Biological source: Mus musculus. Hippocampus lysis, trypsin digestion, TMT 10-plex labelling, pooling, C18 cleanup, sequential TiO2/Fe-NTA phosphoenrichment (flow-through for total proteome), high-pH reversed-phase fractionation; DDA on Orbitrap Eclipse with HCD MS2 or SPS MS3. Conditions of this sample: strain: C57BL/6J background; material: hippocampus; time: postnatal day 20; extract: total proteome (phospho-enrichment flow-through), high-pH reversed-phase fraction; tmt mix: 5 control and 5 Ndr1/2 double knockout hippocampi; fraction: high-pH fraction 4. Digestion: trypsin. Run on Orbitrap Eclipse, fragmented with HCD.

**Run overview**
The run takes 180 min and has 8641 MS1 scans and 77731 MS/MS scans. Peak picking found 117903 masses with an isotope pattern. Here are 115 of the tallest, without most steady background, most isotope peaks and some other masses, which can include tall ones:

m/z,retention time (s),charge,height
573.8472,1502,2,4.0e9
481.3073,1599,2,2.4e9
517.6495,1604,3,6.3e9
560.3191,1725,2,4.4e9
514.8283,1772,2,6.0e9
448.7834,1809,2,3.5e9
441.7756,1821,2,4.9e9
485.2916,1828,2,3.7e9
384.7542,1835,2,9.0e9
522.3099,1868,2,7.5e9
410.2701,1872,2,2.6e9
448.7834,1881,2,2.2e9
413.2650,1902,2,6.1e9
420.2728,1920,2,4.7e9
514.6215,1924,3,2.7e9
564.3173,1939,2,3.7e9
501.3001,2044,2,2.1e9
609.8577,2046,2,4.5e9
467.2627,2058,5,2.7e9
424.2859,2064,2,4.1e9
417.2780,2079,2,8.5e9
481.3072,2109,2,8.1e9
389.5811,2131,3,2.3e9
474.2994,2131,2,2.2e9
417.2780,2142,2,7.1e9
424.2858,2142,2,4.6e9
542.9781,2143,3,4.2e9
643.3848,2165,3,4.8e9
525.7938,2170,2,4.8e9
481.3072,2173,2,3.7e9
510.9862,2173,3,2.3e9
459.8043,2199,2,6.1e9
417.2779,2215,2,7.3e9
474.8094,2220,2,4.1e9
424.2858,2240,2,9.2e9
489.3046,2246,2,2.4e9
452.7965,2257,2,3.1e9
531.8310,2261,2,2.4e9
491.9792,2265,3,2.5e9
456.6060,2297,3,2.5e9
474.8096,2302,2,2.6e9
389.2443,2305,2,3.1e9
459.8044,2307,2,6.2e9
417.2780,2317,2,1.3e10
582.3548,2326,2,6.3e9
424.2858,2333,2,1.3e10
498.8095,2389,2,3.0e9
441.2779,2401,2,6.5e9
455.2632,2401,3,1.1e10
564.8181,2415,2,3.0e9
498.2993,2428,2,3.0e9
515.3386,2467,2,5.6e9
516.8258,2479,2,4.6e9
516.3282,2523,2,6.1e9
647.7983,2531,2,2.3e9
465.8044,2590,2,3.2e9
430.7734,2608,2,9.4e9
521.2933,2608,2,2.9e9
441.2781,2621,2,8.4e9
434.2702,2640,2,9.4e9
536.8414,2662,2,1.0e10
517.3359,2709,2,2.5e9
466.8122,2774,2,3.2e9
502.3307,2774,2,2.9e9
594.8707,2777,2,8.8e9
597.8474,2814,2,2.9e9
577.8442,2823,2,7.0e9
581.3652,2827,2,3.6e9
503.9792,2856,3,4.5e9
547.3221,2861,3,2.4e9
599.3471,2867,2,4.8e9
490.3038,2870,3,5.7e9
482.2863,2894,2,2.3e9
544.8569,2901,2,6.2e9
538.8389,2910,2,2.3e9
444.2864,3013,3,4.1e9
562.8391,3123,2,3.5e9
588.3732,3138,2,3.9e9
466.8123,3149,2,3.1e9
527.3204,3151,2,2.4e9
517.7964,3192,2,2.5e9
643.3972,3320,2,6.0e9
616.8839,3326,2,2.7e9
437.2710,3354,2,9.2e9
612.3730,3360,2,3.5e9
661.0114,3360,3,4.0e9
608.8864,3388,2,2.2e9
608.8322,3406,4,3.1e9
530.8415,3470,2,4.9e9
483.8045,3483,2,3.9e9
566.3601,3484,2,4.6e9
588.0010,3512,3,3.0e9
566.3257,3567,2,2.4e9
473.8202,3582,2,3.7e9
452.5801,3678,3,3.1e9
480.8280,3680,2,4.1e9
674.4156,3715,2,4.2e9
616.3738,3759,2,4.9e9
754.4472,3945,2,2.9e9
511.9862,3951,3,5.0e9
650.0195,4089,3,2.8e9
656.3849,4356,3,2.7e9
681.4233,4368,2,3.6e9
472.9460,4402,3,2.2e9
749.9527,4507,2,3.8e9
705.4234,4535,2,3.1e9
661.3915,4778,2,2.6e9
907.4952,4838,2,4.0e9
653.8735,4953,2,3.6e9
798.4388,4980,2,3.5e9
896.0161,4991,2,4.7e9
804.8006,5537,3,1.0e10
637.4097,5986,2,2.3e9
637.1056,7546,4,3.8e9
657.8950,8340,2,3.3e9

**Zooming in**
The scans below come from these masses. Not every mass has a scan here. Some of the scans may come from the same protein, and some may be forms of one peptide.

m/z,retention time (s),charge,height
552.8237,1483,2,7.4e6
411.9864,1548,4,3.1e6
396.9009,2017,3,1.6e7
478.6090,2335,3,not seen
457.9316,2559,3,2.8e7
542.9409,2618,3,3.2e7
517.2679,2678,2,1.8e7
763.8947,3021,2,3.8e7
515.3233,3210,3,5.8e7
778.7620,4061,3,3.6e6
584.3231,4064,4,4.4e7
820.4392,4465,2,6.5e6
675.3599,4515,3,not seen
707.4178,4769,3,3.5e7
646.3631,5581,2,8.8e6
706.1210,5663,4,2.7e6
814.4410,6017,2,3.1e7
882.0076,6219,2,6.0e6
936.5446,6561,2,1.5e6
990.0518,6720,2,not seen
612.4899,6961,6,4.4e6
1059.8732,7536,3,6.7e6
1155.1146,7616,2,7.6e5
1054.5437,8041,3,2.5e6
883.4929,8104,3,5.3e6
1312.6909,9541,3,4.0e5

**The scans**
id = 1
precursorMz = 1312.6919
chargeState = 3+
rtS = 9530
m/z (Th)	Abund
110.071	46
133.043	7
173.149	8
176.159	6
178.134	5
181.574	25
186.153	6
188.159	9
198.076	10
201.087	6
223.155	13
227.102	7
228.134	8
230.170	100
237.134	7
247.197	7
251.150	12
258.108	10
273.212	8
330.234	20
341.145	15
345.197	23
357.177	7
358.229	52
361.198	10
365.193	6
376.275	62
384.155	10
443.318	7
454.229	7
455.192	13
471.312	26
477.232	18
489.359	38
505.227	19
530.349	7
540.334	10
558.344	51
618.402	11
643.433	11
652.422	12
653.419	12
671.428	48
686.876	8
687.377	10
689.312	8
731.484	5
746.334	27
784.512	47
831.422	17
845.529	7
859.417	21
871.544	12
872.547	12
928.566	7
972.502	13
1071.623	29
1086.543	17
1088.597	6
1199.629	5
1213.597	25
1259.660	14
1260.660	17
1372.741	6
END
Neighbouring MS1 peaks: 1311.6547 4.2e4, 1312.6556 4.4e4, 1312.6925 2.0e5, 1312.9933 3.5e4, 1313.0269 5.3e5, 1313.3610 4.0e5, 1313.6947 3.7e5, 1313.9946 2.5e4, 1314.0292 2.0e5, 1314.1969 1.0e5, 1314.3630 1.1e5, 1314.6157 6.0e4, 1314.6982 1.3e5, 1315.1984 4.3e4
Sequence: [+229.1629]-QLSLISGC[+57.0215]GNLAEAVEGAVHIQEC[+57.0215]VPENLELK[+229.1629] 0.99
Protein: Lambda-crystallin homolog (Cryl1, Q99KP3)
Fragment matches: 110.071 = Imm-H | 133.043 = Imm-C(cam) | 201.087 = int AE | 223.155 = int HI-CO | 227.102 = int PE | 228.134 = int NL | 230.170 = tag ion | 237.134 = int VH | 251.150 = int HI | 258.108 = int QE | 330.234 = a1 | 341.145 = int PEN | 357.177 = int ENL | 358.229 = b1 | 365.193 = int GAVH | 376.275 = y1 | 443.318 = a2 | 454.229 = int PENL | 471.312 = b2 | 489.359 = y2 | 530.349 = a3 | 540.334 = b3-H2O | 558.344 = b3 | 618.402 = y3 | 643.433 = a4 | 653.419 = b4-H2O | 671.428 = b4 | 731.484 = y4 | 784.512 = b5 | 845.529 = y5 | 871.544 = b6 | 872.547 = b6 13C | 928.566 = b7 | 1071.623 = y7 | 1088.597 = b8 | 1259.660 = b10 | 1260.660 = b10 13C | 1372.741 = b11

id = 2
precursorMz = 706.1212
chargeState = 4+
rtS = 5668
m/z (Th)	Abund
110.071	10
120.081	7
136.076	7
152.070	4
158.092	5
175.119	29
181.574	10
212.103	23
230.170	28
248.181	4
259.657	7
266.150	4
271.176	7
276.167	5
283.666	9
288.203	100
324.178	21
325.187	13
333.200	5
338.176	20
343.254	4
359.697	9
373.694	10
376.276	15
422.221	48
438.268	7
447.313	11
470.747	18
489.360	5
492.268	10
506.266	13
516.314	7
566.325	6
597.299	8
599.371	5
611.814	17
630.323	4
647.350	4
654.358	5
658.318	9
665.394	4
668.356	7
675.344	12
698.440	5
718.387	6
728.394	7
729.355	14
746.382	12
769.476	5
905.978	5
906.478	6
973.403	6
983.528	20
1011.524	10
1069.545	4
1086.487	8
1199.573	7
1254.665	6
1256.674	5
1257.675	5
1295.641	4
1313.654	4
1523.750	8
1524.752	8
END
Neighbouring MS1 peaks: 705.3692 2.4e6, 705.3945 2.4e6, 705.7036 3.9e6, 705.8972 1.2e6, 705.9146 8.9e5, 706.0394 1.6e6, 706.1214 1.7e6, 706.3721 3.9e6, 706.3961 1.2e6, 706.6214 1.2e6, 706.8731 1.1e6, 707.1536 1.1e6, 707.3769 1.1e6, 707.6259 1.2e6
Sequence: [+229.1629]-RC[+57.0215]EAPPAPNLLLTC[+57.0215]DRPDLDLR 0.99
Protein: Ephrin-B3 (Efnb3, O35393)
Fragment matches: 158.092 = y1-NH3 | 175.119 = y1 | 212.103 = int PN | 230.170 = tag ion | 266.150 = int APP | 271.176 = y2-NH3 | 288.203 = y2 | 325.187 = int PNL | 338.176 = b3^2 | 373.694 = b4^2 | 422.221 = b5^2 | 438.268 = int PNLL | 470.747 = b6^2 | 506.266 = b7^2 | 516.314 = y4 | 611.814 = b9^2 | 647.350 = a3 | 658.318 = b3-NH3 | 668.356 = b10^2 | 675.344 = b3 | 718.387 = a4 | 728.394 = y6 | 729.355 = b4-NH3 | 746.382 = b4 | 905.978 = y15^2 | 906.478 = y15^2 13C | 983.528 = a7 | 1011.524 = b7

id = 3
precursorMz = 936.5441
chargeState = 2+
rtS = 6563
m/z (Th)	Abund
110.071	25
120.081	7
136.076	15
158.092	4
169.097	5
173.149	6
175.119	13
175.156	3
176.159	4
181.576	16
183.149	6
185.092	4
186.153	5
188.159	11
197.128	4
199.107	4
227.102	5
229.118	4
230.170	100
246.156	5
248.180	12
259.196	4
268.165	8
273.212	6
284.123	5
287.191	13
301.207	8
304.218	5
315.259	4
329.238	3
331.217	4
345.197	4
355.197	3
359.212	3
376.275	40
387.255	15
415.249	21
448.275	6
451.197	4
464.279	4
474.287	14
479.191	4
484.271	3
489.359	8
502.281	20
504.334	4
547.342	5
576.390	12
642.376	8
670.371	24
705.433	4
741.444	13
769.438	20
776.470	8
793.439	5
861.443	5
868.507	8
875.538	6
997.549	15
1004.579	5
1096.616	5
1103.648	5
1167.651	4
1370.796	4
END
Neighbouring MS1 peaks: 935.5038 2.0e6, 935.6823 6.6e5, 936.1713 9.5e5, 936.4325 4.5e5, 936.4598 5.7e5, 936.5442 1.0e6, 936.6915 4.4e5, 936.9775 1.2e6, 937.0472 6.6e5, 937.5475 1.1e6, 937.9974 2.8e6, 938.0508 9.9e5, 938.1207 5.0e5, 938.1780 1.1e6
Sequence: [+229.1629]-GQSPAVVEVAESLK[+229.1629] 0.99
Protein: 3',5'-cyclic-AMP phosphodiesterase 4A (Pde4a, O89084)
Fragment matches: 169.097 = int PA | 185.092 = int SP | 229.118 = int VE | 230.170 = tag ion | 259.196 = a1 | 268.165 = int PAV | 287.191 = b1 | 355.197 = int SPAV | 376.275 = y1 | 387.255 = a2 | 415.249 = b2 | 474.287 = a3 | 484.271 = b3-H2O | 489.359 = y2 | 502.281 = b3 | 576.390 = y3 | 642.376 = a5 | 670.371 = b5 | 705.433 = y4 | 741.444 = a6 | 769.438 = b6 | 776.470 = y5 | 868.507 = b7 | 875.538 = y6 | 997.549 = b8 | 1004.579 = y7 | 1096.616 = b9 | 1103.648 = y8 | 1167.651 = b10 | 1370.796 = y11

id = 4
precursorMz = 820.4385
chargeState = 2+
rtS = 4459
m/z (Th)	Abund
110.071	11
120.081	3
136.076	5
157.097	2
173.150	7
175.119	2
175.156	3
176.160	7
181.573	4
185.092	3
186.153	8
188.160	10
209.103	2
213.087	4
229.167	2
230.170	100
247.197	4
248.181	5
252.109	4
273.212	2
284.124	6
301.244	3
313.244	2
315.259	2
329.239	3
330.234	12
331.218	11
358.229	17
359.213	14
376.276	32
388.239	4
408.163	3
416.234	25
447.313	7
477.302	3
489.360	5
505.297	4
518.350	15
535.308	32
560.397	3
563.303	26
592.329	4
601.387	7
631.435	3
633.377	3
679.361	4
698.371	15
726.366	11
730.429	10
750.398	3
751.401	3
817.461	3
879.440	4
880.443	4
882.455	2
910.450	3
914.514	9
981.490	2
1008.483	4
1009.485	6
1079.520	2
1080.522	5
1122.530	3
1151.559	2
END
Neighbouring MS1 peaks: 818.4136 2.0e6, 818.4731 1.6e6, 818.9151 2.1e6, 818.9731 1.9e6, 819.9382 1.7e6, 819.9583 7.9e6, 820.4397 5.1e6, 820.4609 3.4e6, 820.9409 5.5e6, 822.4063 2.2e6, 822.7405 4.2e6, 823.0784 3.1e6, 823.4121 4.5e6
Sequence: [+229.1629]-EGFYPSPDAAK[+229.1629] 0.99
Protein: Multiple epidermal growth factor-like domains protein 9 (Megf9, Q8BH27)
Fragment matches: 120.081 = Imm-F | 136.076 = Imm-Y | 157.097 = int PS-CO | 185.092 = int PS | 213.087 = int PD | 230.170 = tag ion | 284.124 = int PDA | 331.218 = a1 | 359.213 = b1 | 376.276 = y1 | 388.239 = a2 | 416.234 = b2 | 447.313 = y2 | 518.350 = y3 | 535.308 = a3 | 563.303 = b3 | 633.377 = y4 | 698.371 = a4 | 726.366 = b4 | 730.429 = y5 | 817.461 = y6 | 882.455 = a6 | 910.450 = b6 | 914.514 = y7 | 1122.530 = b8
Further peaks fit a co-eluting peptide: [+229.1629]-QFSSAEEAALK[+229.1629] (2+), giving 489.360 = y2 | 505.297 = b2 | 560.397 = y3 | 592.329 = b3 | 631.435 = y4 | 679.361 = b4 | 750.398 = b5 | 879.440 = b6 | 1008.483 = b7 | 1079.520 = b8

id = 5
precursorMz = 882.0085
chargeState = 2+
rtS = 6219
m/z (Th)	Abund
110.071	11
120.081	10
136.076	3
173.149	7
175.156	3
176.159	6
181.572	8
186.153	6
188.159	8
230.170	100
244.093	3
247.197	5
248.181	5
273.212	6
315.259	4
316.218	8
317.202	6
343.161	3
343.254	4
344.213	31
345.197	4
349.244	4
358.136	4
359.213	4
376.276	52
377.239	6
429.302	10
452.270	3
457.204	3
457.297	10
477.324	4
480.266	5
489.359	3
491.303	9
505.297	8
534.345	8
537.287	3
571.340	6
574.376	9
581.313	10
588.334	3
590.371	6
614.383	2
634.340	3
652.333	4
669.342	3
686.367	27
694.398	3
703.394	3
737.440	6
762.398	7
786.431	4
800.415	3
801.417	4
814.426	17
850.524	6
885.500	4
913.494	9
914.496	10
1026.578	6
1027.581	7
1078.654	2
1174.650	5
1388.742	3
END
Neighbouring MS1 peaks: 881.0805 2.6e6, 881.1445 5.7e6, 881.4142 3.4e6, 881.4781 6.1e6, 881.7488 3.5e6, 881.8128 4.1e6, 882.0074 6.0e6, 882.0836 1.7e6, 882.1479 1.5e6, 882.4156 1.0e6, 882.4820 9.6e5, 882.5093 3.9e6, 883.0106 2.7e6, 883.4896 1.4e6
Sequence: [+229.1629]-NINDQVLFVDK[+229.1629] 0.99
Protein: Interleukin-18 (Il18, P70380)
Fragment matches: 120.081 = Imm-F | 230.170 = tag ion | 244.093 = int DQ | 316.218 = a1 | 343.161 = int IND | 344.213 = b1 | 358.136 = int NDQ | 376.276 = y1 | 429.302 = a2 | 457.204 = int NDQV | 457.297 = b2 | 491.303 = y2 | 571.340 = b3 | 588.334 = y8-NH3^2 | 590.371 = y3 | 669.342 = b4-NH3 | 686.367 = b4 | 737.440 = y4 | 786.431 = a5 | 814.426 = b5 | 850.524 = y5 | 885.500 = a6 | 913.494 = b6 | 914.496 = b6 13C | 1026.578 = b7 | 1027.581 = b7 13C

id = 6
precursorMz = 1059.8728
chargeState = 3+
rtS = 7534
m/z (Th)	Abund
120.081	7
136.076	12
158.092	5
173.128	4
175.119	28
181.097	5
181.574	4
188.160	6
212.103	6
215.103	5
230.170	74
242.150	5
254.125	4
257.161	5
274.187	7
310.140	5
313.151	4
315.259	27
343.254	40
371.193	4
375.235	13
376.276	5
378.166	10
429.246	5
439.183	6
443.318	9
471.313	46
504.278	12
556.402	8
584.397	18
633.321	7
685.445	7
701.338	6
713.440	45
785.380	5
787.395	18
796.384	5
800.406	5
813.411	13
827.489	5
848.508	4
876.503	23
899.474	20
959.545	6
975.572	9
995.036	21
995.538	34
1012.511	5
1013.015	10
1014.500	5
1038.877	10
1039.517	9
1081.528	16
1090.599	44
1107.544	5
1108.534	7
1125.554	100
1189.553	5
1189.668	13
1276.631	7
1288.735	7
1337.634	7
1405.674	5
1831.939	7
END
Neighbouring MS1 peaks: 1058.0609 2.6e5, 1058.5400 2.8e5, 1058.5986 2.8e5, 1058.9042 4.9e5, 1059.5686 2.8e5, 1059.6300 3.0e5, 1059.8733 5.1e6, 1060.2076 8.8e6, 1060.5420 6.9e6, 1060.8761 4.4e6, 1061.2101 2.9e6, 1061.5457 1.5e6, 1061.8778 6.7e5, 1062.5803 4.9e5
Sequence: [+229.1629]-LQLEYVDVVFANRPDPNTPM[+15.9949]EETVR 0.99
Protein: Voltage-gated potassium channel subunit beta-2 (Kcnab2, P62482)
Fragment matches: 120.081 = Imm-F | 136.076 = Imm-Y | 158.092 = y1-NH3 | 175.119 = y1 | 212.103 = int PN | 215.103 = int VD | 230.170 = tag ion | 242.150 = int QL | 257.161 = y2-NH3 | 274.187 = y2 | 310.140 = int PDP | 313.151 = int PNT | 315.259 = a1 | 343.254 = b1 | 371.193 = int QLE | 375.235 = y3 | 378.166 = int YVD | 443.318 = a2 | 471.313 = b2 | 504.278 = y4 | 556.402 = a3 | 584.397 = b3 | 633.321 = y5 | 685.445 = a4 | 713.440 = b4 | 813.411 = y7-CH4SO | 848.508 = a5 | 876.503 = b5 | 975.572 = b6 | 995.036 = b15^2 | 995.538 = b15^2 13C | 1090.599 = b7 | 1125.554 = y10-CH4SO | 1189.553 = y10 | 1189.668 = b8 | 1288.735 = b9 | 1337.634 = y12-CH4SO

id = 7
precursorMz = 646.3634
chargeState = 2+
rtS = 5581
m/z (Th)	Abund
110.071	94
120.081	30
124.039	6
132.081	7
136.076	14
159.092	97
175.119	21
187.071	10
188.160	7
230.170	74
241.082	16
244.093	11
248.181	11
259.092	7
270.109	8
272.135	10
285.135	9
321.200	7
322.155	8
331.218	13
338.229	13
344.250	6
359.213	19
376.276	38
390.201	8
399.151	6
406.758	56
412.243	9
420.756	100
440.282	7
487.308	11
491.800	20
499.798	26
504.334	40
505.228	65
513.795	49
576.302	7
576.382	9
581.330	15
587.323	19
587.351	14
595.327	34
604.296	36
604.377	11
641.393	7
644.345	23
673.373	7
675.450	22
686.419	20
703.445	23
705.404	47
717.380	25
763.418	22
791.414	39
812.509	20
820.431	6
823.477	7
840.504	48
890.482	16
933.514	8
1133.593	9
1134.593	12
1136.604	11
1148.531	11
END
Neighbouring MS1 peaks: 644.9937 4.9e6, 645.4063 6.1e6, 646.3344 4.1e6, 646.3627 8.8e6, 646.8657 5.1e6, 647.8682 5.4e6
Sequence: [+229.1629]-EIDGFVLNR 0.99
Protein: Lambda-crystallin homolog (Cryl1, Q99KP3)
Fragment matches: 120.081 = Imm-F | 175.119 = y1 | 230.170 = tag ion | 272.135 = y2-NH3 | 331.218 = a1 | 359.213 = b1 | 587.323 = b3 | 644.345 = b4 | 705.404 = y6 | 763.418 = a5 | 791.414 = b5 | 820.431 = y7 | 890.482 = b6 | 933.514 = y8

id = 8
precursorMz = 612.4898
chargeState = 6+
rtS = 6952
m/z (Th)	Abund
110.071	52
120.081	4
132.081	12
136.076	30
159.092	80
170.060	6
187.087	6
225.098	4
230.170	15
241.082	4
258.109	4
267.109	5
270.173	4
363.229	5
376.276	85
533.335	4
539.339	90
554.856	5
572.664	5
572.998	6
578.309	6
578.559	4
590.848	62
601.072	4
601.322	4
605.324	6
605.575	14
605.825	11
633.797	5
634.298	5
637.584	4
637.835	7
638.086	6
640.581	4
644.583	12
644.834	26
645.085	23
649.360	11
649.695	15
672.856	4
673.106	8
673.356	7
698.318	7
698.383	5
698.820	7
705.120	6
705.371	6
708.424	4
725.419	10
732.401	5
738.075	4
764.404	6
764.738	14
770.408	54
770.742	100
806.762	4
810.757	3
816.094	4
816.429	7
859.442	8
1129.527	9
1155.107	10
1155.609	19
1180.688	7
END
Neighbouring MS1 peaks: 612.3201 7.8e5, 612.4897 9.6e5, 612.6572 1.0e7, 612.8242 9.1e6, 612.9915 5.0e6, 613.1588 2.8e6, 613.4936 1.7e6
Sequence: [+229.1629]-LRPEVLQDLREHTEFTDHELQEWYK[+229.1629] 0.90
Protein: Hippocalcin-like protein 1 (Hpcal1, P62748)
Fragment matches: 110.071 = Imm-H | 120.081 = Imm-F | 136.076 = Imm-Y | 159.092 = Imm-W | 230.170 = tag ion | 258.109 = int QE | 267.109 = int EH | 270.173 = y2^2 | 363.229 = b4^2 | 376.276 = y1 | 533.335 = b7^2 | 539.339 = y2 | 572.664 = b12^3 | 572.998 = b12^3 13C | 590.848 = b8^2 | 649.360 = b14^3 | 649.695 = b14^3 13C | 698.383 = b15^3 | 708.424 = b4-NH3 | 725.419 = y3 | 770.408 = b17^3 | 770.742 = b17^3 13C | 816.094 = b18^3 | 816.429 = b18^3 13C | 1155.107 = b17^2 | 1155.609 = b17^2 13C | 1180.688 = b8

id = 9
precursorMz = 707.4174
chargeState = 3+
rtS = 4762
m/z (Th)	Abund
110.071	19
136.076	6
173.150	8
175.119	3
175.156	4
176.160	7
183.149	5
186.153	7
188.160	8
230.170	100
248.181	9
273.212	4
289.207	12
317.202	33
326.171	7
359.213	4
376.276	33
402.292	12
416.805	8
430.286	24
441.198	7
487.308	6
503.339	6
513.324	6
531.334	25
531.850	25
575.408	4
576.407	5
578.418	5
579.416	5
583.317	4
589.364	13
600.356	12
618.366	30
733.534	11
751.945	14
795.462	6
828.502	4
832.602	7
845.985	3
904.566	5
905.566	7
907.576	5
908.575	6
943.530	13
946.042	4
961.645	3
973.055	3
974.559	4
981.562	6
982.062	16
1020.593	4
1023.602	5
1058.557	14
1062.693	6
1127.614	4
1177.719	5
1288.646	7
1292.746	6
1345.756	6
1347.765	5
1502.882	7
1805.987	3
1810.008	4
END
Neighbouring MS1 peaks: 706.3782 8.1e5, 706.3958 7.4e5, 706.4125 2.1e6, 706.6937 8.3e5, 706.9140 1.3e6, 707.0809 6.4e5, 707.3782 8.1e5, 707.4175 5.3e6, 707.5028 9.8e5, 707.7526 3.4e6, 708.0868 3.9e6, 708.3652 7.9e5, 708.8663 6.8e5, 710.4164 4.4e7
Sequence: [+229.1629]-SLTSPLDDTEVK[+229.1629]K[+229.1629] 0.99
Protein: Vesicle-associated membrane protein-associated protein B (Vapb, Q9QY76)
Fragment matches: 230.170 = tag ion | 289.207 = a1 | 317.202 = b1 | 326.171 = int PLD | 376.276 = y1 | 402.292 = a2 | 416.805 = y3^2 | 430.286 = b2 | 441.198 = int PLDD | 503.339 = a3 | 513.324 = b3-H2O | 531.334 = b3 | 531.850 = y5^2 | 589.364 = y6^2 | 600.356 = b4-H2O | 618.366 = b4 | 733.534 = y2 | 751.945 = y9^2 | 795.462 = y10^2 | 828.502 = b6 | 832.602 = y3 | 845.985 = y11^2 | 943.530 = b7 | 961.645 = y4 | 1058.557 = b8 | 1062.693 = y5 | 1177.719 = y6 | 1288.646 = b10 | 1292.746 = y7 | 1502.882 = y9

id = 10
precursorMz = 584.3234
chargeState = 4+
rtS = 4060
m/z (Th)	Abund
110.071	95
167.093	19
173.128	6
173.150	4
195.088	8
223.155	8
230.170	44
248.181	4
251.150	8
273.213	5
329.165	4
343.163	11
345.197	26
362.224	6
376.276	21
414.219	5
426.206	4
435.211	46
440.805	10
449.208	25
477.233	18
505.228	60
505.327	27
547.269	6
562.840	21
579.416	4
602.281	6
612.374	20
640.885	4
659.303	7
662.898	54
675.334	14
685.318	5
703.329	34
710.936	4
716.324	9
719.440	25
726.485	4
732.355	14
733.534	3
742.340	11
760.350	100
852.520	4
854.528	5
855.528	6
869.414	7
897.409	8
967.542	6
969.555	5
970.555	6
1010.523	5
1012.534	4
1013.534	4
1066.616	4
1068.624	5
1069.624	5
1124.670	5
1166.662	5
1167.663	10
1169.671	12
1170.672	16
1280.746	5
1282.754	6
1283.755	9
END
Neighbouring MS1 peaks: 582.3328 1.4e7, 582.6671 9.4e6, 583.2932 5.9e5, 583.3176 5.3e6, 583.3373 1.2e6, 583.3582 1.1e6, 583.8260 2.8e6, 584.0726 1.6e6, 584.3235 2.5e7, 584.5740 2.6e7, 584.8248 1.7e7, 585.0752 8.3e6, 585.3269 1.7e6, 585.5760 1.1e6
Sequence: [+229.1629]-DC[+57.0215]PTGHLTVDEFK[+229.1629]K[+229.1629] 0.99
Protein: Hippocalcin-like protein 1 (Hpcal1, P62748)
Fragment matches: 110.071 = Imm-H | 167.093 = int GH-CO | 195.088 = int GH | 223.155 = int HL-CO | 230.170 = tag ion | 251.150 = int HL | 345.197 = b1 | 376.276 = y1 | 440.805 = y3^2 | 449.208 = b6^2 | 477.233 = a2 | 505.228 = b2 | 505.327 = y4^2 | 547.269 = b8-H2O^2 | 562.840 = y5^2 | 602.281 = b3 | 612.374 = y6^2 | 662.898 = y7^2 | 675.334 = a4 | 685.318 = b4-H2O | 703.329 = b4 | 719.440 = y8^2 | 732.355 = a5 | 733.534 = y2 | 742.340 = b5-H2O | 760.350 = b5 | 869.414 = a6 | 897.409 = b6 | 1124.670 = y5

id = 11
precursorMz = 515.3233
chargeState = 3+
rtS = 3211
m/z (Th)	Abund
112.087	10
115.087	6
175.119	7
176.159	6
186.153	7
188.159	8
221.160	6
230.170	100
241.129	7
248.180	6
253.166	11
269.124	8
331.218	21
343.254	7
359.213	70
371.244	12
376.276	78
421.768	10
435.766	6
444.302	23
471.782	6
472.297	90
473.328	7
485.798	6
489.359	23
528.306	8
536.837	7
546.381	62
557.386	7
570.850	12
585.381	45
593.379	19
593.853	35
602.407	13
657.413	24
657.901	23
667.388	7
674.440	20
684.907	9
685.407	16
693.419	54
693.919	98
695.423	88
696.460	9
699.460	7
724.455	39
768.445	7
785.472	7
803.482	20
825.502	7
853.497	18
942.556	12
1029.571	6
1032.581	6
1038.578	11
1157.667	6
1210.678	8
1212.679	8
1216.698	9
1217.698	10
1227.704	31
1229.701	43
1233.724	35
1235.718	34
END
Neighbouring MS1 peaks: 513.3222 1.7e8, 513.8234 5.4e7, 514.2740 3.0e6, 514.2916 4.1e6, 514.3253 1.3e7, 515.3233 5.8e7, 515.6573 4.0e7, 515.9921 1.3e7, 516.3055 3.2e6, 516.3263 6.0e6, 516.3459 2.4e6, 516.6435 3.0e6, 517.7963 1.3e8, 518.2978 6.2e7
Sequence: [+229.1629]-EIIREQGLK[+229.1629] 0.99
Protein: Tricarboxylate transport protein, mitochondrial (Slc25a1, Q8JZU2)
Fragment matches: 112.087 = Imm-R-NH3 | 230.170 = tag ion | 331.218 = a1 | 359.213 = b1 | 371.244 = b4^2 | 376.276 = y1 | 435.766 = b5^2 | 444.302 = a2 | 471.782 = y6-NH3^2 | 472.297 = b2 | 489.359 = y2 | 528.306 = b7^2 | 536.837 = y7^2 | 546.381 = y3 | 557.386 = a3 | 585.381 = b3 | 593.379 = y8^2 | 657.413 = y4-NH3 | 674.440 = y4 | 724.455 = b4-NH3 | 785.472 = y5-H2O | 803.482 = y5 | 853.497 = b5-NH3 | 942.556 = y6-NH3 | 1038.578 = b7-NH3

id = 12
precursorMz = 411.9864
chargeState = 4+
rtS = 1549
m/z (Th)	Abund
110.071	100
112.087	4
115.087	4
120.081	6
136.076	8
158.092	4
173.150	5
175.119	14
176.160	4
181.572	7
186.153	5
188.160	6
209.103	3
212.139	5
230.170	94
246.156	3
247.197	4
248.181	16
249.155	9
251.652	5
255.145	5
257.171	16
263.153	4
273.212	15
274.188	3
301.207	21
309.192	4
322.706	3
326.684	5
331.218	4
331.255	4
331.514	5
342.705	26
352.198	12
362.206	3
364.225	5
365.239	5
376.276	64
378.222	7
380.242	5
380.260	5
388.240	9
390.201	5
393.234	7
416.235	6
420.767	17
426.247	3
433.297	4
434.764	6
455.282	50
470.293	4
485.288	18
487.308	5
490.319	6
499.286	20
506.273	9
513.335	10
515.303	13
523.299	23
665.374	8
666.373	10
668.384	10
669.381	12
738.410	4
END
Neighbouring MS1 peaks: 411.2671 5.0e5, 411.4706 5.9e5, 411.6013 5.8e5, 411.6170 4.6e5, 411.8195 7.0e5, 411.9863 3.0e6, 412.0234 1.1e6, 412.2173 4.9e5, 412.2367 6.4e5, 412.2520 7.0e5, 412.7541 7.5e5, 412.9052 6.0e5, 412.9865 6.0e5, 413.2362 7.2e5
Sequence: [+229.1629]-TRM[+15.9949]QGLEAHK[+229.1629] 0.90
Protein: Tricarboxylate transport protein, mitochondrial (Slc25a1, Q8JZU2)
Fragment matches: 110.071 = Imm-H | 112.087 = Imm-R-NH3 | 230.170 = tag ion | 257.171 = y2^2 | 331.218 = b1 | 376.276 = y1 | 470.293 = b2-NH3 | 513.335 = y2

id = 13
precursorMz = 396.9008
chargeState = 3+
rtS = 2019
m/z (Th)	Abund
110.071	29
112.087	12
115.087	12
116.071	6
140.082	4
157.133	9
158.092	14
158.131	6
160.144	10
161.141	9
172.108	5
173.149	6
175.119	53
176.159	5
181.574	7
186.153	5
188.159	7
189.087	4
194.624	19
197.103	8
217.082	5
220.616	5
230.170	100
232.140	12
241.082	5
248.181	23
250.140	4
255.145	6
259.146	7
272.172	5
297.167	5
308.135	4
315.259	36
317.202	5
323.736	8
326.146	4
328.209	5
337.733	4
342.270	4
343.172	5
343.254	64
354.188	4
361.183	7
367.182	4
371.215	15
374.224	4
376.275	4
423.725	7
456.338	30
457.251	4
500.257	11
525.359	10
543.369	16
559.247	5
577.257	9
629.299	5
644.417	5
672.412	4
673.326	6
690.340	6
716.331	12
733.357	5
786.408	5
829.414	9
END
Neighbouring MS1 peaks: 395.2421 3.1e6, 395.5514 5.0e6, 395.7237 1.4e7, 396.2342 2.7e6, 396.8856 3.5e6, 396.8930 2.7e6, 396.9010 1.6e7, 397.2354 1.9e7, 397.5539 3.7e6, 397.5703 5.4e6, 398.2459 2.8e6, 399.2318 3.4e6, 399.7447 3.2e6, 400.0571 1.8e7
Sequence: [+229.1629]-ILSEEGRR 0.99
Protein: Voltage-gated potassium channel subunit beta-2 (Kcnab2, P62482)
Fragment matches: 112.087 = Imm-R-NH3 | 158.092 = y1-NH3 | 175.119 = y1 | 189.087 = int SE-CO | 194.624 = y3^2 | 217.082 = int SE | 230.170 = tag ion | 250.140 = y4-H2O^2 | 259.146 = y4^2 | 315.259 = a1 | 343.172 = int EGR | 343.254 = b1 | 367.182 = y6^2 | 371.215 = y3-NH3 | 423.725 = y7^2 | 456.338 = b2 | 500.257 = y4-NH3 | 525.359 = b3-H2O | 543.369 = b3 | 629.299 = y5-NH3 | 644.417 = a4 | 672.412 = b4 | 716.331 = y6-NH3 | 733.357 = y6 | 829.414 = y7-NH3

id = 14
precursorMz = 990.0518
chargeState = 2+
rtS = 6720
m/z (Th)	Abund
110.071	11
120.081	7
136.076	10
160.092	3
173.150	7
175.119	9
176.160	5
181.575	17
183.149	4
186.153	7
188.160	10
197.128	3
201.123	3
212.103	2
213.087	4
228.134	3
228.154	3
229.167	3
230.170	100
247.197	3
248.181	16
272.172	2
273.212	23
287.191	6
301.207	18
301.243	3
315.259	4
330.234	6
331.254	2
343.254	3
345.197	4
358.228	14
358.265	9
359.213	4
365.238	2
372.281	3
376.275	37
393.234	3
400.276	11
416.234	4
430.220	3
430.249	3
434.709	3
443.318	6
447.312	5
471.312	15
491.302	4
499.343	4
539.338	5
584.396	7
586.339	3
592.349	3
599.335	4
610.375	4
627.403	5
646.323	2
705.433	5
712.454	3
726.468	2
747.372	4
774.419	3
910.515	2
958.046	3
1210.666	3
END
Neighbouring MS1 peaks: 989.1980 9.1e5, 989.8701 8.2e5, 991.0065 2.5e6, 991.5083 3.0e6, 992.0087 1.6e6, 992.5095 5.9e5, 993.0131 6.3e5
Sequence: [+229.1629]-GALLQM[+15.9949]DAIDLTDK[+229.1629] isolated at M+1 0.99
Protein: Apoptosis-associated speck-like protein containing a CARD (Pycard, Q9EPB4)
Fragment matches: 230.170 = tag ion | 287.191 = b1 | 330.234 = a2 | 358.228 = b2 | 358.265 = y1-H2O | 376.275 = y1 | 443.318 = a3 | 471.312 = b3 | 491.302 = y2 | 584.396 = b4 | 592.349 = y3 | 705.433 = y4 | 712.454 = b5 | 910.515 = b7-CH4SO

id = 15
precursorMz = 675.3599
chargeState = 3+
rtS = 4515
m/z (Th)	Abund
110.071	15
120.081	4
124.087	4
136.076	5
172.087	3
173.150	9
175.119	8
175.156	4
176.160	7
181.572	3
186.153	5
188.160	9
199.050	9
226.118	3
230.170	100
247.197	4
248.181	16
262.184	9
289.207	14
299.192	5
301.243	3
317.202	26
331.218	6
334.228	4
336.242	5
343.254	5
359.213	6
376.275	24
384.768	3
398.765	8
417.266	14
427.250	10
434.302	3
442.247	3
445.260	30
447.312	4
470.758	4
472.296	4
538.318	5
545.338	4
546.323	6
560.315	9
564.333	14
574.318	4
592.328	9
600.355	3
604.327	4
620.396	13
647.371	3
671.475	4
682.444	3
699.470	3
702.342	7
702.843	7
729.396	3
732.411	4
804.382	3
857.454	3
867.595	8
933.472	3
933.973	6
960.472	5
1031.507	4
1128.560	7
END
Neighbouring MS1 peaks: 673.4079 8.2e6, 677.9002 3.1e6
Sequence: [+229.1629]-ELQEQMSRGDPFK[+229.1629] isolated at M+1 0.75
Protein: eIF5-mimic protein 2 (Bzw1, Q9CQC6), if the peptide is right
Fragment matches: 120.081 = Imm-F | 230.170 = tag ion | 331.218 = a1 | 359.213 = b1 | 376.275 = y1 | 472.296 = b2 | 600.355 = b3 | 620.396 = y3 | 702.342 = b10^2 | 702.843 = b10^2 13C | 729.396 = b4 | 857.454 = b5

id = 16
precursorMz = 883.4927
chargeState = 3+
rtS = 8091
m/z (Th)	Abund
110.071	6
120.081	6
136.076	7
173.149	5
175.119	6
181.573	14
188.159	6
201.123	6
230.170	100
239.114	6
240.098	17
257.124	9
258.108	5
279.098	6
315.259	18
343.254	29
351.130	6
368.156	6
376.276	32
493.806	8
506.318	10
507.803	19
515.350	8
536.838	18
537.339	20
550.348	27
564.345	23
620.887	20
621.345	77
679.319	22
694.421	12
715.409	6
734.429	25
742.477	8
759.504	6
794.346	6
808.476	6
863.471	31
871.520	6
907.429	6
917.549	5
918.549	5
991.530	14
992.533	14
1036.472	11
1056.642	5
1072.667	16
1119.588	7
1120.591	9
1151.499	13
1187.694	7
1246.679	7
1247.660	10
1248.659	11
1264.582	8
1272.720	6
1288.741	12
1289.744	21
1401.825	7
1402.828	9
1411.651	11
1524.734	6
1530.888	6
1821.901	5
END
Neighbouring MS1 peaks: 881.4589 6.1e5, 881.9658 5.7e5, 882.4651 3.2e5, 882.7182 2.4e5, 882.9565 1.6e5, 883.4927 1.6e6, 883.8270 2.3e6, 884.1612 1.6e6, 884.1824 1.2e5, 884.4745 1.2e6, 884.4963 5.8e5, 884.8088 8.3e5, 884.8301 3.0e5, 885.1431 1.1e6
Sequence: [+229.1629]-LYDIEQQQITDALENIRK[+229.1629] 0.99
Protein: Lambda-crystallin homolog (Cryl1, Q99KP3)
Fragment matches: 136.076 = Imm-Y | 230.170 = tag ion | 315.259 = a1 | 343.254 = b1 | 376.276 = y1 | 506.318 = b2 | 515.350 = y2-NH3 | 536.838 = y7^2 | 537.339 = y7^2 13C | 621.345 = b3 | 734.429 = b4 | 742.477 = y4-NH3 | 759.504 = y4 | 863.471 = b5 | 871.520 = y5-NH3 | 991.530 = b6 | 992.533 = b6 13C | 1072.667 = y7 | 1119.588 = b7 | 1120.591 = b7 13C | 1187.694 = y8 | 1288.741 = y9 | 1401.825 = y10 | 1402.828 = y10 13C

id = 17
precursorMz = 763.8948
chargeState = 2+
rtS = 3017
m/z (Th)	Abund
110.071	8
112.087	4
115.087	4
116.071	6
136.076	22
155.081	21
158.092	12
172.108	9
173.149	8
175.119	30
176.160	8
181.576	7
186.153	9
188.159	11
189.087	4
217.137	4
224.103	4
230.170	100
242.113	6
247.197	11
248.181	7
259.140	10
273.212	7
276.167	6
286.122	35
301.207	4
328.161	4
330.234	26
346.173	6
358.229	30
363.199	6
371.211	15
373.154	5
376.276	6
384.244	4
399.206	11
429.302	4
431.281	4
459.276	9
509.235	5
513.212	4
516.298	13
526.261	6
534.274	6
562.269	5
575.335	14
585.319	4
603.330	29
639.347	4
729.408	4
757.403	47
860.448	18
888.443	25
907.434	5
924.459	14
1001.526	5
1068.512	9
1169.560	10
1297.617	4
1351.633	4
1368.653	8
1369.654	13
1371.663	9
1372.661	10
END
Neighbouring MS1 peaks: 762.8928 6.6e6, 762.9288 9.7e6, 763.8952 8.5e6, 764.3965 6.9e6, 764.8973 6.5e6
Sequence: [+229.1629]-QTGSPGMIYSTR 0.99
Protein: Voltage-gated potassium channel subunit beta-2 (Kcnab2, P62482)
Fragment matches: 112.087 = Imm-R-NH3 | 136.076 = Imm-Y | 155.081 = int PG | 158.092 = y1-NH3 | 175.119 = y1 | 189.087 = int ST | 224.103 = int GSP-H2O | 230.170 = tag ion | 242.113 = int GSP | 259.140 = y2-NH3 | 276.167 = y2 | 286.122 = int PGM | 330.234 = a1 | 346.173 = y3-NH3 | 358.229 = b1 | 363.199 = y3 | 373.154 = int SPGM | 399.206 = int PGMI | 431.281 = a2 | 459.276 = b2 | 509.235 = y4-NH3 | 516.298 = b3 | 526.261 = y4 | 562.269 = int PGMIY | 575.335 = a4 | 585.319 = b4-H2O | 603.330 = b4 | 639.347 = y5 | 729.408 = a6 | 757.403 = b6 | 860.448 = a7 | 888.443 = b7 | 907.434 = y8-NH3 | 924.459 = y8 | 1001.526 = b8 | 1068.512 = y10 | 1169.560 = y11

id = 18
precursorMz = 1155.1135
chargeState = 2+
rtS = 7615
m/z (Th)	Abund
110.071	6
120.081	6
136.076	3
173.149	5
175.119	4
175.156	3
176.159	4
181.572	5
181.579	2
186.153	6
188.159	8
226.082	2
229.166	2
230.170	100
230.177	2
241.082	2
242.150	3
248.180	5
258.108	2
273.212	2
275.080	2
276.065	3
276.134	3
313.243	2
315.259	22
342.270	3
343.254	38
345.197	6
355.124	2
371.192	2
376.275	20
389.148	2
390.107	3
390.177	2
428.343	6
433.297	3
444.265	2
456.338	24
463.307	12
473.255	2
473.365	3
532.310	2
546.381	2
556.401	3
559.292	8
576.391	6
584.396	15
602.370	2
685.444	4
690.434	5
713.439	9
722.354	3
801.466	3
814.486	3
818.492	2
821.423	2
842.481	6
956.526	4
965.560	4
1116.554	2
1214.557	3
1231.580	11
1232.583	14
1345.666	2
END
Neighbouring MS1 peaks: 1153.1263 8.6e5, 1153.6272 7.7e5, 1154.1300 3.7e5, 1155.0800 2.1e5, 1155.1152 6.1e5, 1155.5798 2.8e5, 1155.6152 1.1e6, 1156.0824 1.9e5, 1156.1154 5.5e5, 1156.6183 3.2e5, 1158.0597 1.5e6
Sequence: [+229.1629]-LLQEENC[+57.0215]DIFQNLSK[+229.1629] 0.99
Protein: 3',5'-cyclic-AMP phosphodiesterase 4A (Pde4a, O89084)
Fragment matches: 120.081 = Imm-F | 230.170 = tag ion | 242.150 = int LQ | 258.108 = int QE | 275.080 = int NC[+57.0215] | 276.065 = int C[+57.0215]D | 276.134 = int FQ | 315.259 = a1 | 343.254 = b1 | 371.192 = int LQE | 376.275 = y1 | 389.148 = int C[+57.0215]DI | 390.107 = int NC[+57.0215]D | 390.177 = int FQN | 428.343 = a2 | 456.338 = b2 | 463.307 = y2 | 556.401 = a3 | 576.391 = y3 | 584.396 = b3 | 685.444 = a4 | 690.434 = y4 | 713.439 = b4 | 801.466 = y5-NH3 | 814.486 = a5 | 818.492 = y5 | 842.481 = b5 | 956.526 = b6 | 965.560 = y6 | 1116.554 = b7 | 1214.557 = b8-NH3 | 1231.580 = b8 | 1232.583 = b8 13C

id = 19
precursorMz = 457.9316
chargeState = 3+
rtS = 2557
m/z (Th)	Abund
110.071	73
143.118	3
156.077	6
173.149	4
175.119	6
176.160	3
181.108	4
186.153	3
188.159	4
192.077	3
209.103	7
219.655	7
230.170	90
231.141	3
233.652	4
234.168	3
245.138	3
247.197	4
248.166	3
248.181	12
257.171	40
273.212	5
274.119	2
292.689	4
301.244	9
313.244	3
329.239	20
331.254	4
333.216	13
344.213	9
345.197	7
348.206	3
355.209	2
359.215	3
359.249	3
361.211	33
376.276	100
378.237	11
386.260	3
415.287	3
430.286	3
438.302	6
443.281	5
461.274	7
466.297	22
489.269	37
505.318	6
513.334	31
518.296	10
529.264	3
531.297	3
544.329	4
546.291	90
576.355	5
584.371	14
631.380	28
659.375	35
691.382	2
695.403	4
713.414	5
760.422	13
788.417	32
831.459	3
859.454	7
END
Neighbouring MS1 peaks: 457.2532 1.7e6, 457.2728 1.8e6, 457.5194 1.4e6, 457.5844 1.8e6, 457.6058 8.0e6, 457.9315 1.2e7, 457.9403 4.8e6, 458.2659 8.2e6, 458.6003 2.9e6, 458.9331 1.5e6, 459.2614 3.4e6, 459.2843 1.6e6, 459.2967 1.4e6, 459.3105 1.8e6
Relative to scan 12, this peptide measures about 273.14 Da lighter. The peaks in common include that scan's y1, y2 and y2^2.
Sequence: [+229.1629]-MQGLEAHK[+229.1629] 0.99
Protein: Tricarboxylate transport protein, mitochondrial (Slc25a1, Q8JZU2)
Fragment matches: 110.071 = Imm-H | 181.108 = int AH-CO | 209.103 = int AH | 230.170 = tag ion | 257.171 = y2^2 | 292.689 = y3^2 | 333.216 = a1 | 348.206 = y4-H2O^2 | 359.249 = y1-NH3 | 361.211 = b1 | 376.276 = y1 | 461.274 = a2 | 489.269 = b2 | 513.334 = y2 | 518.296 = a3 | 529.264 = b3-NH3 | 546.291 = b3 | 584.371 = y3 | 631.380 = a4 | 659.375 = b4 | 695.403 = y4-H2O | 713.414 = y4 | 760.422 = a5 | 788.417 = b5 | 831.459 = a6 | 859.454 = b6

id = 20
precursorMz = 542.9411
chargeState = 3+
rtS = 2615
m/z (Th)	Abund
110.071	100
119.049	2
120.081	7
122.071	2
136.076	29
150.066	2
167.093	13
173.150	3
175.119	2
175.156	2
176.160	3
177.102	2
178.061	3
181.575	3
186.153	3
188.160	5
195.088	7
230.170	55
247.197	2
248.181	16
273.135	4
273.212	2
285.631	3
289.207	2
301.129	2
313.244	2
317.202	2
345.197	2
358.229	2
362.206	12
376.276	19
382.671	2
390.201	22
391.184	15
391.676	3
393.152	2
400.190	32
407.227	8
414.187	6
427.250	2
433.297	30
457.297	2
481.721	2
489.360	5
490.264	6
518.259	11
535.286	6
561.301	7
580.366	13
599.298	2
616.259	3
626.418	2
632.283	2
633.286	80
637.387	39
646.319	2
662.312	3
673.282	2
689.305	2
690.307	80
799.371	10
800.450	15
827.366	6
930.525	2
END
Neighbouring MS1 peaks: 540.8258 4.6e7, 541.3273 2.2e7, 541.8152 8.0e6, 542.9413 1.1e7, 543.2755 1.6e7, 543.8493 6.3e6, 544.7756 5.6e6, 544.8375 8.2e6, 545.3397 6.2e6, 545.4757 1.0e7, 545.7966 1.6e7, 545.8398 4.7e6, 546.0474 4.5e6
Sequence: [+229.1629]-C[+57.0215]QDGHYGFGK[+229.1629] 0.99
Protein: Multiple epidermal growth factor-like domains protein 9 (Megf9, Q8BH27)
Fragment matches: 110.071 = Imm-H | 120.081 = Imm-F | 136.076 = Imm-Y | 167.093 = int GH-CO | 195.088 = int GH | 230.170 = tag ion | 273.135 = int HY-CO | 301.129 = int HY | 362.206 = a1 | 376.276 = y1 | 390.201 = b1 | 414.187 = b5^2 | 433.297 = y2 | 490.264 = a2 | 518.259 = b2 | 580.366 = y3 | 616.259 = b3-NH3 | 633.286 = b3 | 637.387 = y4 | 662.312 = a4 | 673.282 = b4-NH3 | 690.307 = b4 | 799.371 = a5 | 800.450 = y5 | 827.366 = b5

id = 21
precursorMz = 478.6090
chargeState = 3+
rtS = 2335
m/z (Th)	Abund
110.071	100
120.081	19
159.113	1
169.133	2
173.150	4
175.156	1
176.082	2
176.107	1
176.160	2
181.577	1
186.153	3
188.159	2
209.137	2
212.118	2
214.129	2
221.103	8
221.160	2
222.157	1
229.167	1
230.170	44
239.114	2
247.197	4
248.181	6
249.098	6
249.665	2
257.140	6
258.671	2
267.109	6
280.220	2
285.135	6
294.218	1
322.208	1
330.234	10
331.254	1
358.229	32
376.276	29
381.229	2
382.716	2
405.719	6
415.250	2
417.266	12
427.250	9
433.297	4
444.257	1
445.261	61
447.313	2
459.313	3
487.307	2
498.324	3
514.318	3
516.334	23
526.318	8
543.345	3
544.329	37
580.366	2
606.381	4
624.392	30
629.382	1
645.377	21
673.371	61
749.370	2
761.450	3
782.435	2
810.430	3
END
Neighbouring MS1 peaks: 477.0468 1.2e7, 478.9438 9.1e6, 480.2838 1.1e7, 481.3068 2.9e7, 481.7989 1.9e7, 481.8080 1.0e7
Sequence: [+229.1629]-QSVEHFTK[+229.1629] 0.99
Protein: eIF5-mimic protein 2 (Bzw1, Q9CQC6)
Fragment matches: 110.071 = Imm-H | 120.081 = Imm-F | 230.170 = tag ion | 239.114 = int EH-CO | 249.098 = int EH-H2O | 257.140 = int HF-CO | 267.109 = int EH | 285.135 = int HF | 330.234 = a1 | 358.229 = b1 | 376.276 = y1 | 381.229 = y4^2 | 405.719 = b5^2 | 417.266 = a2 | 427.250 = b2-H2O | 445.261 = b2 | 459.313 = y2-H2O | 516.334 = a3 | 526.318 = b3-H2O | 544.329 = b3 | 606.381 = y3-H2O | 624.392 = y3 | 645.377 = a4 | 673.371 = b4 | 761.450 = y4 | 782.435 = a5 | 810.430 = b5

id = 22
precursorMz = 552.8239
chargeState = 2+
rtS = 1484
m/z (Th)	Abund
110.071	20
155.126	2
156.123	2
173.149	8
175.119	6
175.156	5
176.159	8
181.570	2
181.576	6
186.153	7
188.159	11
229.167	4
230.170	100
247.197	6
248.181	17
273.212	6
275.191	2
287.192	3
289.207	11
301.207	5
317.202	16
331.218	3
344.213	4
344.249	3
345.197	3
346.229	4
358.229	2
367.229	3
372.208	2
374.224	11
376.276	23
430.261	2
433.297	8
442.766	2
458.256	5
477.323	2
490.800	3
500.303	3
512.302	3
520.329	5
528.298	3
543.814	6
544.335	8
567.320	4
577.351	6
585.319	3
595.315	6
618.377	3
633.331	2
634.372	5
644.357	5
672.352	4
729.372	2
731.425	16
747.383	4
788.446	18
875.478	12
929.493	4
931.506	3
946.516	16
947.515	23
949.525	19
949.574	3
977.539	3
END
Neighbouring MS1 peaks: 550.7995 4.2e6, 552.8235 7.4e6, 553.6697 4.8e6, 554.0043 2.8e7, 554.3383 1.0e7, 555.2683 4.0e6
Sequence: [+229.1629]-SGPGGSGK[+229.1629] 0.99
Protein: Ankyrin repeat domain-containing protein 13C (Ankrd13c, Q3UX43)
Fragment matches: 230.170 = tag ion | 289.207 = a1 | 317.202 = b1 | 346.229 = a2 | 374.224 = b2 | 376.276 = y1 | 433.297 = y2 | 500.303 = a4 | 520.329 = y3 | 528.298 = b4 | 543.814 = parent-H2O^2 | 577.351 = y4 | 585.319 = b5 | 634.372 = y5 | 644.357 = a6 | 672.352 = b6 | 729.372 = b7 | 731.425 = y6 | 788.446 = y7

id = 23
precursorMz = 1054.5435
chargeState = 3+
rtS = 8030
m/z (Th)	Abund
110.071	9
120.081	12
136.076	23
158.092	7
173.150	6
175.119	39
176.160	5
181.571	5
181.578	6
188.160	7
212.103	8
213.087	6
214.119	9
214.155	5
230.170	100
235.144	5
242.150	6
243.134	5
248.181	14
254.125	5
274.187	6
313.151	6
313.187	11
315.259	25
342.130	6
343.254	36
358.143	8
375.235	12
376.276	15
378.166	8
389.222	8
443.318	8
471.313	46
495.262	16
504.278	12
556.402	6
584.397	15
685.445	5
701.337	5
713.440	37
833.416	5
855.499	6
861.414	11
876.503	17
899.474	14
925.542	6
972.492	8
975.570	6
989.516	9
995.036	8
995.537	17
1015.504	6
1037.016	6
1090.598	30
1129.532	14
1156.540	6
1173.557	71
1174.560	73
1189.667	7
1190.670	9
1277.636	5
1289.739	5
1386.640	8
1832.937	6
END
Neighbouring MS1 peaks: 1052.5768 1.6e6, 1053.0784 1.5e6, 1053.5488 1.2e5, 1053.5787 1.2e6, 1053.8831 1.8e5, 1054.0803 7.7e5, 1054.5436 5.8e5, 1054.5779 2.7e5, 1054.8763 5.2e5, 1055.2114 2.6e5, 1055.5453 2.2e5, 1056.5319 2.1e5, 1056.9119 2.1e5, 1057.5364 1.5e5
Against scan 6, the neutral mass is about 15.99 Da lighter. Recurring here: that scan's b6, b7, b8, b15^2, y1, y2, y3 and y4. Moved by the same mass: scan 6's y10 to 1173.557.
Sequence: [+229.1629]-LQLEYVDVVFANRPDPNTPMEETVR 0.99
Protein: Voltage-gated potassium channel subunit beta-2 (Kcnab2, P62482)
Fragment matches: 120.081 = Imm-F | 136.076 = Imm-Y | 158.092 = y1-NH3 | 175.119 = y1 | 212.103 = int PN | 213.087 = int PD | 214.155 = int QL-CO | 230.170 = tag ion | 242.150 = int QL | 243.134 = int LE | 274.187 = y2 | 313.151 = int PNT | 315.259 = a1 | 343.254 = b1 | 358.143 = int PME | 375.235 = y3 | 378.166 = int YVD | 443.318 = a2 | 471.313 = b2 | 504.278 = y4 | 556.402 = a3 | 584.397 = b3 | 685.445 = a4 | 713.440 = b4 | 861.414 = y7 | 876.503 = b5 | 975.570 = b6 | 995.036 = b15^2 | 995.537 = b15^2 13C | 1090.598 = b7 | 1156.540 = y10-NH3 | 1173.557 = y10 | 1174.560 = y10 13C | 1189.667 = b8 | 1190.670 = b8 13C

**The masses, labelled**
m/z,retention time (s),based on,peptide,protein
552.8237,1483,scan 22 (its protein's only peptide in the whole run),[+229.1629]-SGPGGSGK[+229.1629],Ankrd13c (rests on one peptide)
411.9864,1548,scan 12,[+229.1629]-TRM[+15.9949]QGLEAHK[+229.1629],Slc25a1
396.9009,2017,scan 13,[+229.1629]-ILSEEGRR,Kcnab2
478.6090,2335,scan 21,[+229.1629]-QSVEHFTK[+229.1629],Bzw1
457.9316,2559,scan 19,[+229.1629]-MQGLEAHK[+229.1629],Slc25a1
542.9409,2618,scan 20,[+229.1629]-C[+57.0215]QDGHYGFGK[+229.1629],Megf9
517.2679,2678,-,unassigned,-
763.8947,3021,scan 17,[+229.1629]-QTGSPGMIYSTR,Kcnab2
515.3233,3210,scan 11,[+229.1629]-EIIREQGLK[+229.1629],Slc25a1
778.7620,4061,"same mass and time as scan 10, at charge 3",[+229.1629]-DC[+57.0215]PTGHLTVDEFK[+229.1629]K[+229.1629],Hpcal1
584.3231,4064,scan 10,[+229.1629]-DC[+57.0215]PTGHLTVDEFK[+229.1629]K[+229.1629],Hpcal1
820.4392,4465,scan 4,[+229.1629]-EGFYPSPDAAK[+229.1629],Megf9
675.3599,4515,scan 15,[+229.1629]-ELQEQMSRGDPFK[+229.1629] isolated at M+1 (uncertain),"Bzw1, if the peptide is right"
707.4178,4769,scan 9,[+229.1629]-SLTSPLDDTEVK[+229.1629]K[+229.1629],Vapb
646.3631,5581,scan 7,[+229.1629]-EIDGFVLNR,Cryl1
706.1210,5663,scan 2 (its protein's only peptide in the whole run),[+229.1629]-RC[+57.0215]EAPPAPNLLLTC[+57.0215]DRPDLDLR,Efnb3 (rests on one peptide)
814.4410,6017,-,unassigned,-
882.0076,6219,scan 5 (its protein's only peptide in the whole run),[+229.1629]-NINDQVLFVDK[+229.1629],Il18 (rests on one peptide)
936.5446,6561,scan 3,[+229.1629]-GQSPAVVEVAESLK[+229.1629],Pde4a
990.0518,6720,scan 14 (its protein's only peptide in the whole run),[+229.1629]-GALLQM[+15.9949]DAIDLTDK[+229.1629] isolated at M+1,Pycard (rests on one peptide)
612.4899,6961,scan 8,[+229.1629]-LRPEVLQDLREHTEFTDHELQEWYK[+229.1629],Hpcal1
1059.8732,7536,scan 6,[+229.1629]-LQLEYVDVVFANRPDPNTPM[+15.9949]EETVR,Kcnab2
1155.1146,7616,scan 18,[+229.1629]-LLQEENC[+57.0215]DIFQNLSK[+229.1629],Pde4a
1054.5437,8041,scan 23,[+229.1629]-LQLEYVDVVFANRPDPNTPMEETVR,Kcnab2
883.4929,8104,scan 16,[+229.1629]-LYDIEQQQITDALENIRK[+229.1629],Cryl1
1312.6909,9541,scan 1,[+229.1629]-QLSLISGC[+57.0215]GNLAEAVEGAVHIQEC[+57.0215]VPENLELK[+229.1629],Cryl1

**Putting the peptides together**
- Scans 1, 7 and 16: 3 peptides of Lambda-crystallin homolog (Cryl1, Q99KP3). These scans cover residues 34-51, 71-102 and 189-197 of its 319 residues.
- Scans 3 and 18: 2 peptides of 3',5'-cyclic-AMP phosphodiesterase 4A (Pde4a, O89084). These scans cover residues 499-513 and 738-751 of its 844 residues.
- Scans 4 and 20: 2 peptides of Multiple epidermal growth factor-like domains protein 9 (Megf9, Q8BH27). These scans cover residues 284-293 and 332-342 of its 600 residues.
- Scans 6, 13, 17 and 23: 3 peptides of Voltage-gated potassium channel subunit beta-2 (Kcnab2, P62482). These scans cover residues 17-28, 147-171 and 277-284 of its 367 residues.
- Scans 8 and 10: 2 peptides of Hippocalcin-like protein 1 (Hpcal1, P62748). These scans cover residues 8-32 and 37-50 of its 193 residues.
- Scans 11, 12 and 19: 3 peptides of Tricarboxylate transport protein, mitochondrial (Slc25a1, Q8JZU2). These scans cover residues 170-178 and 246-255 of its 311 residues.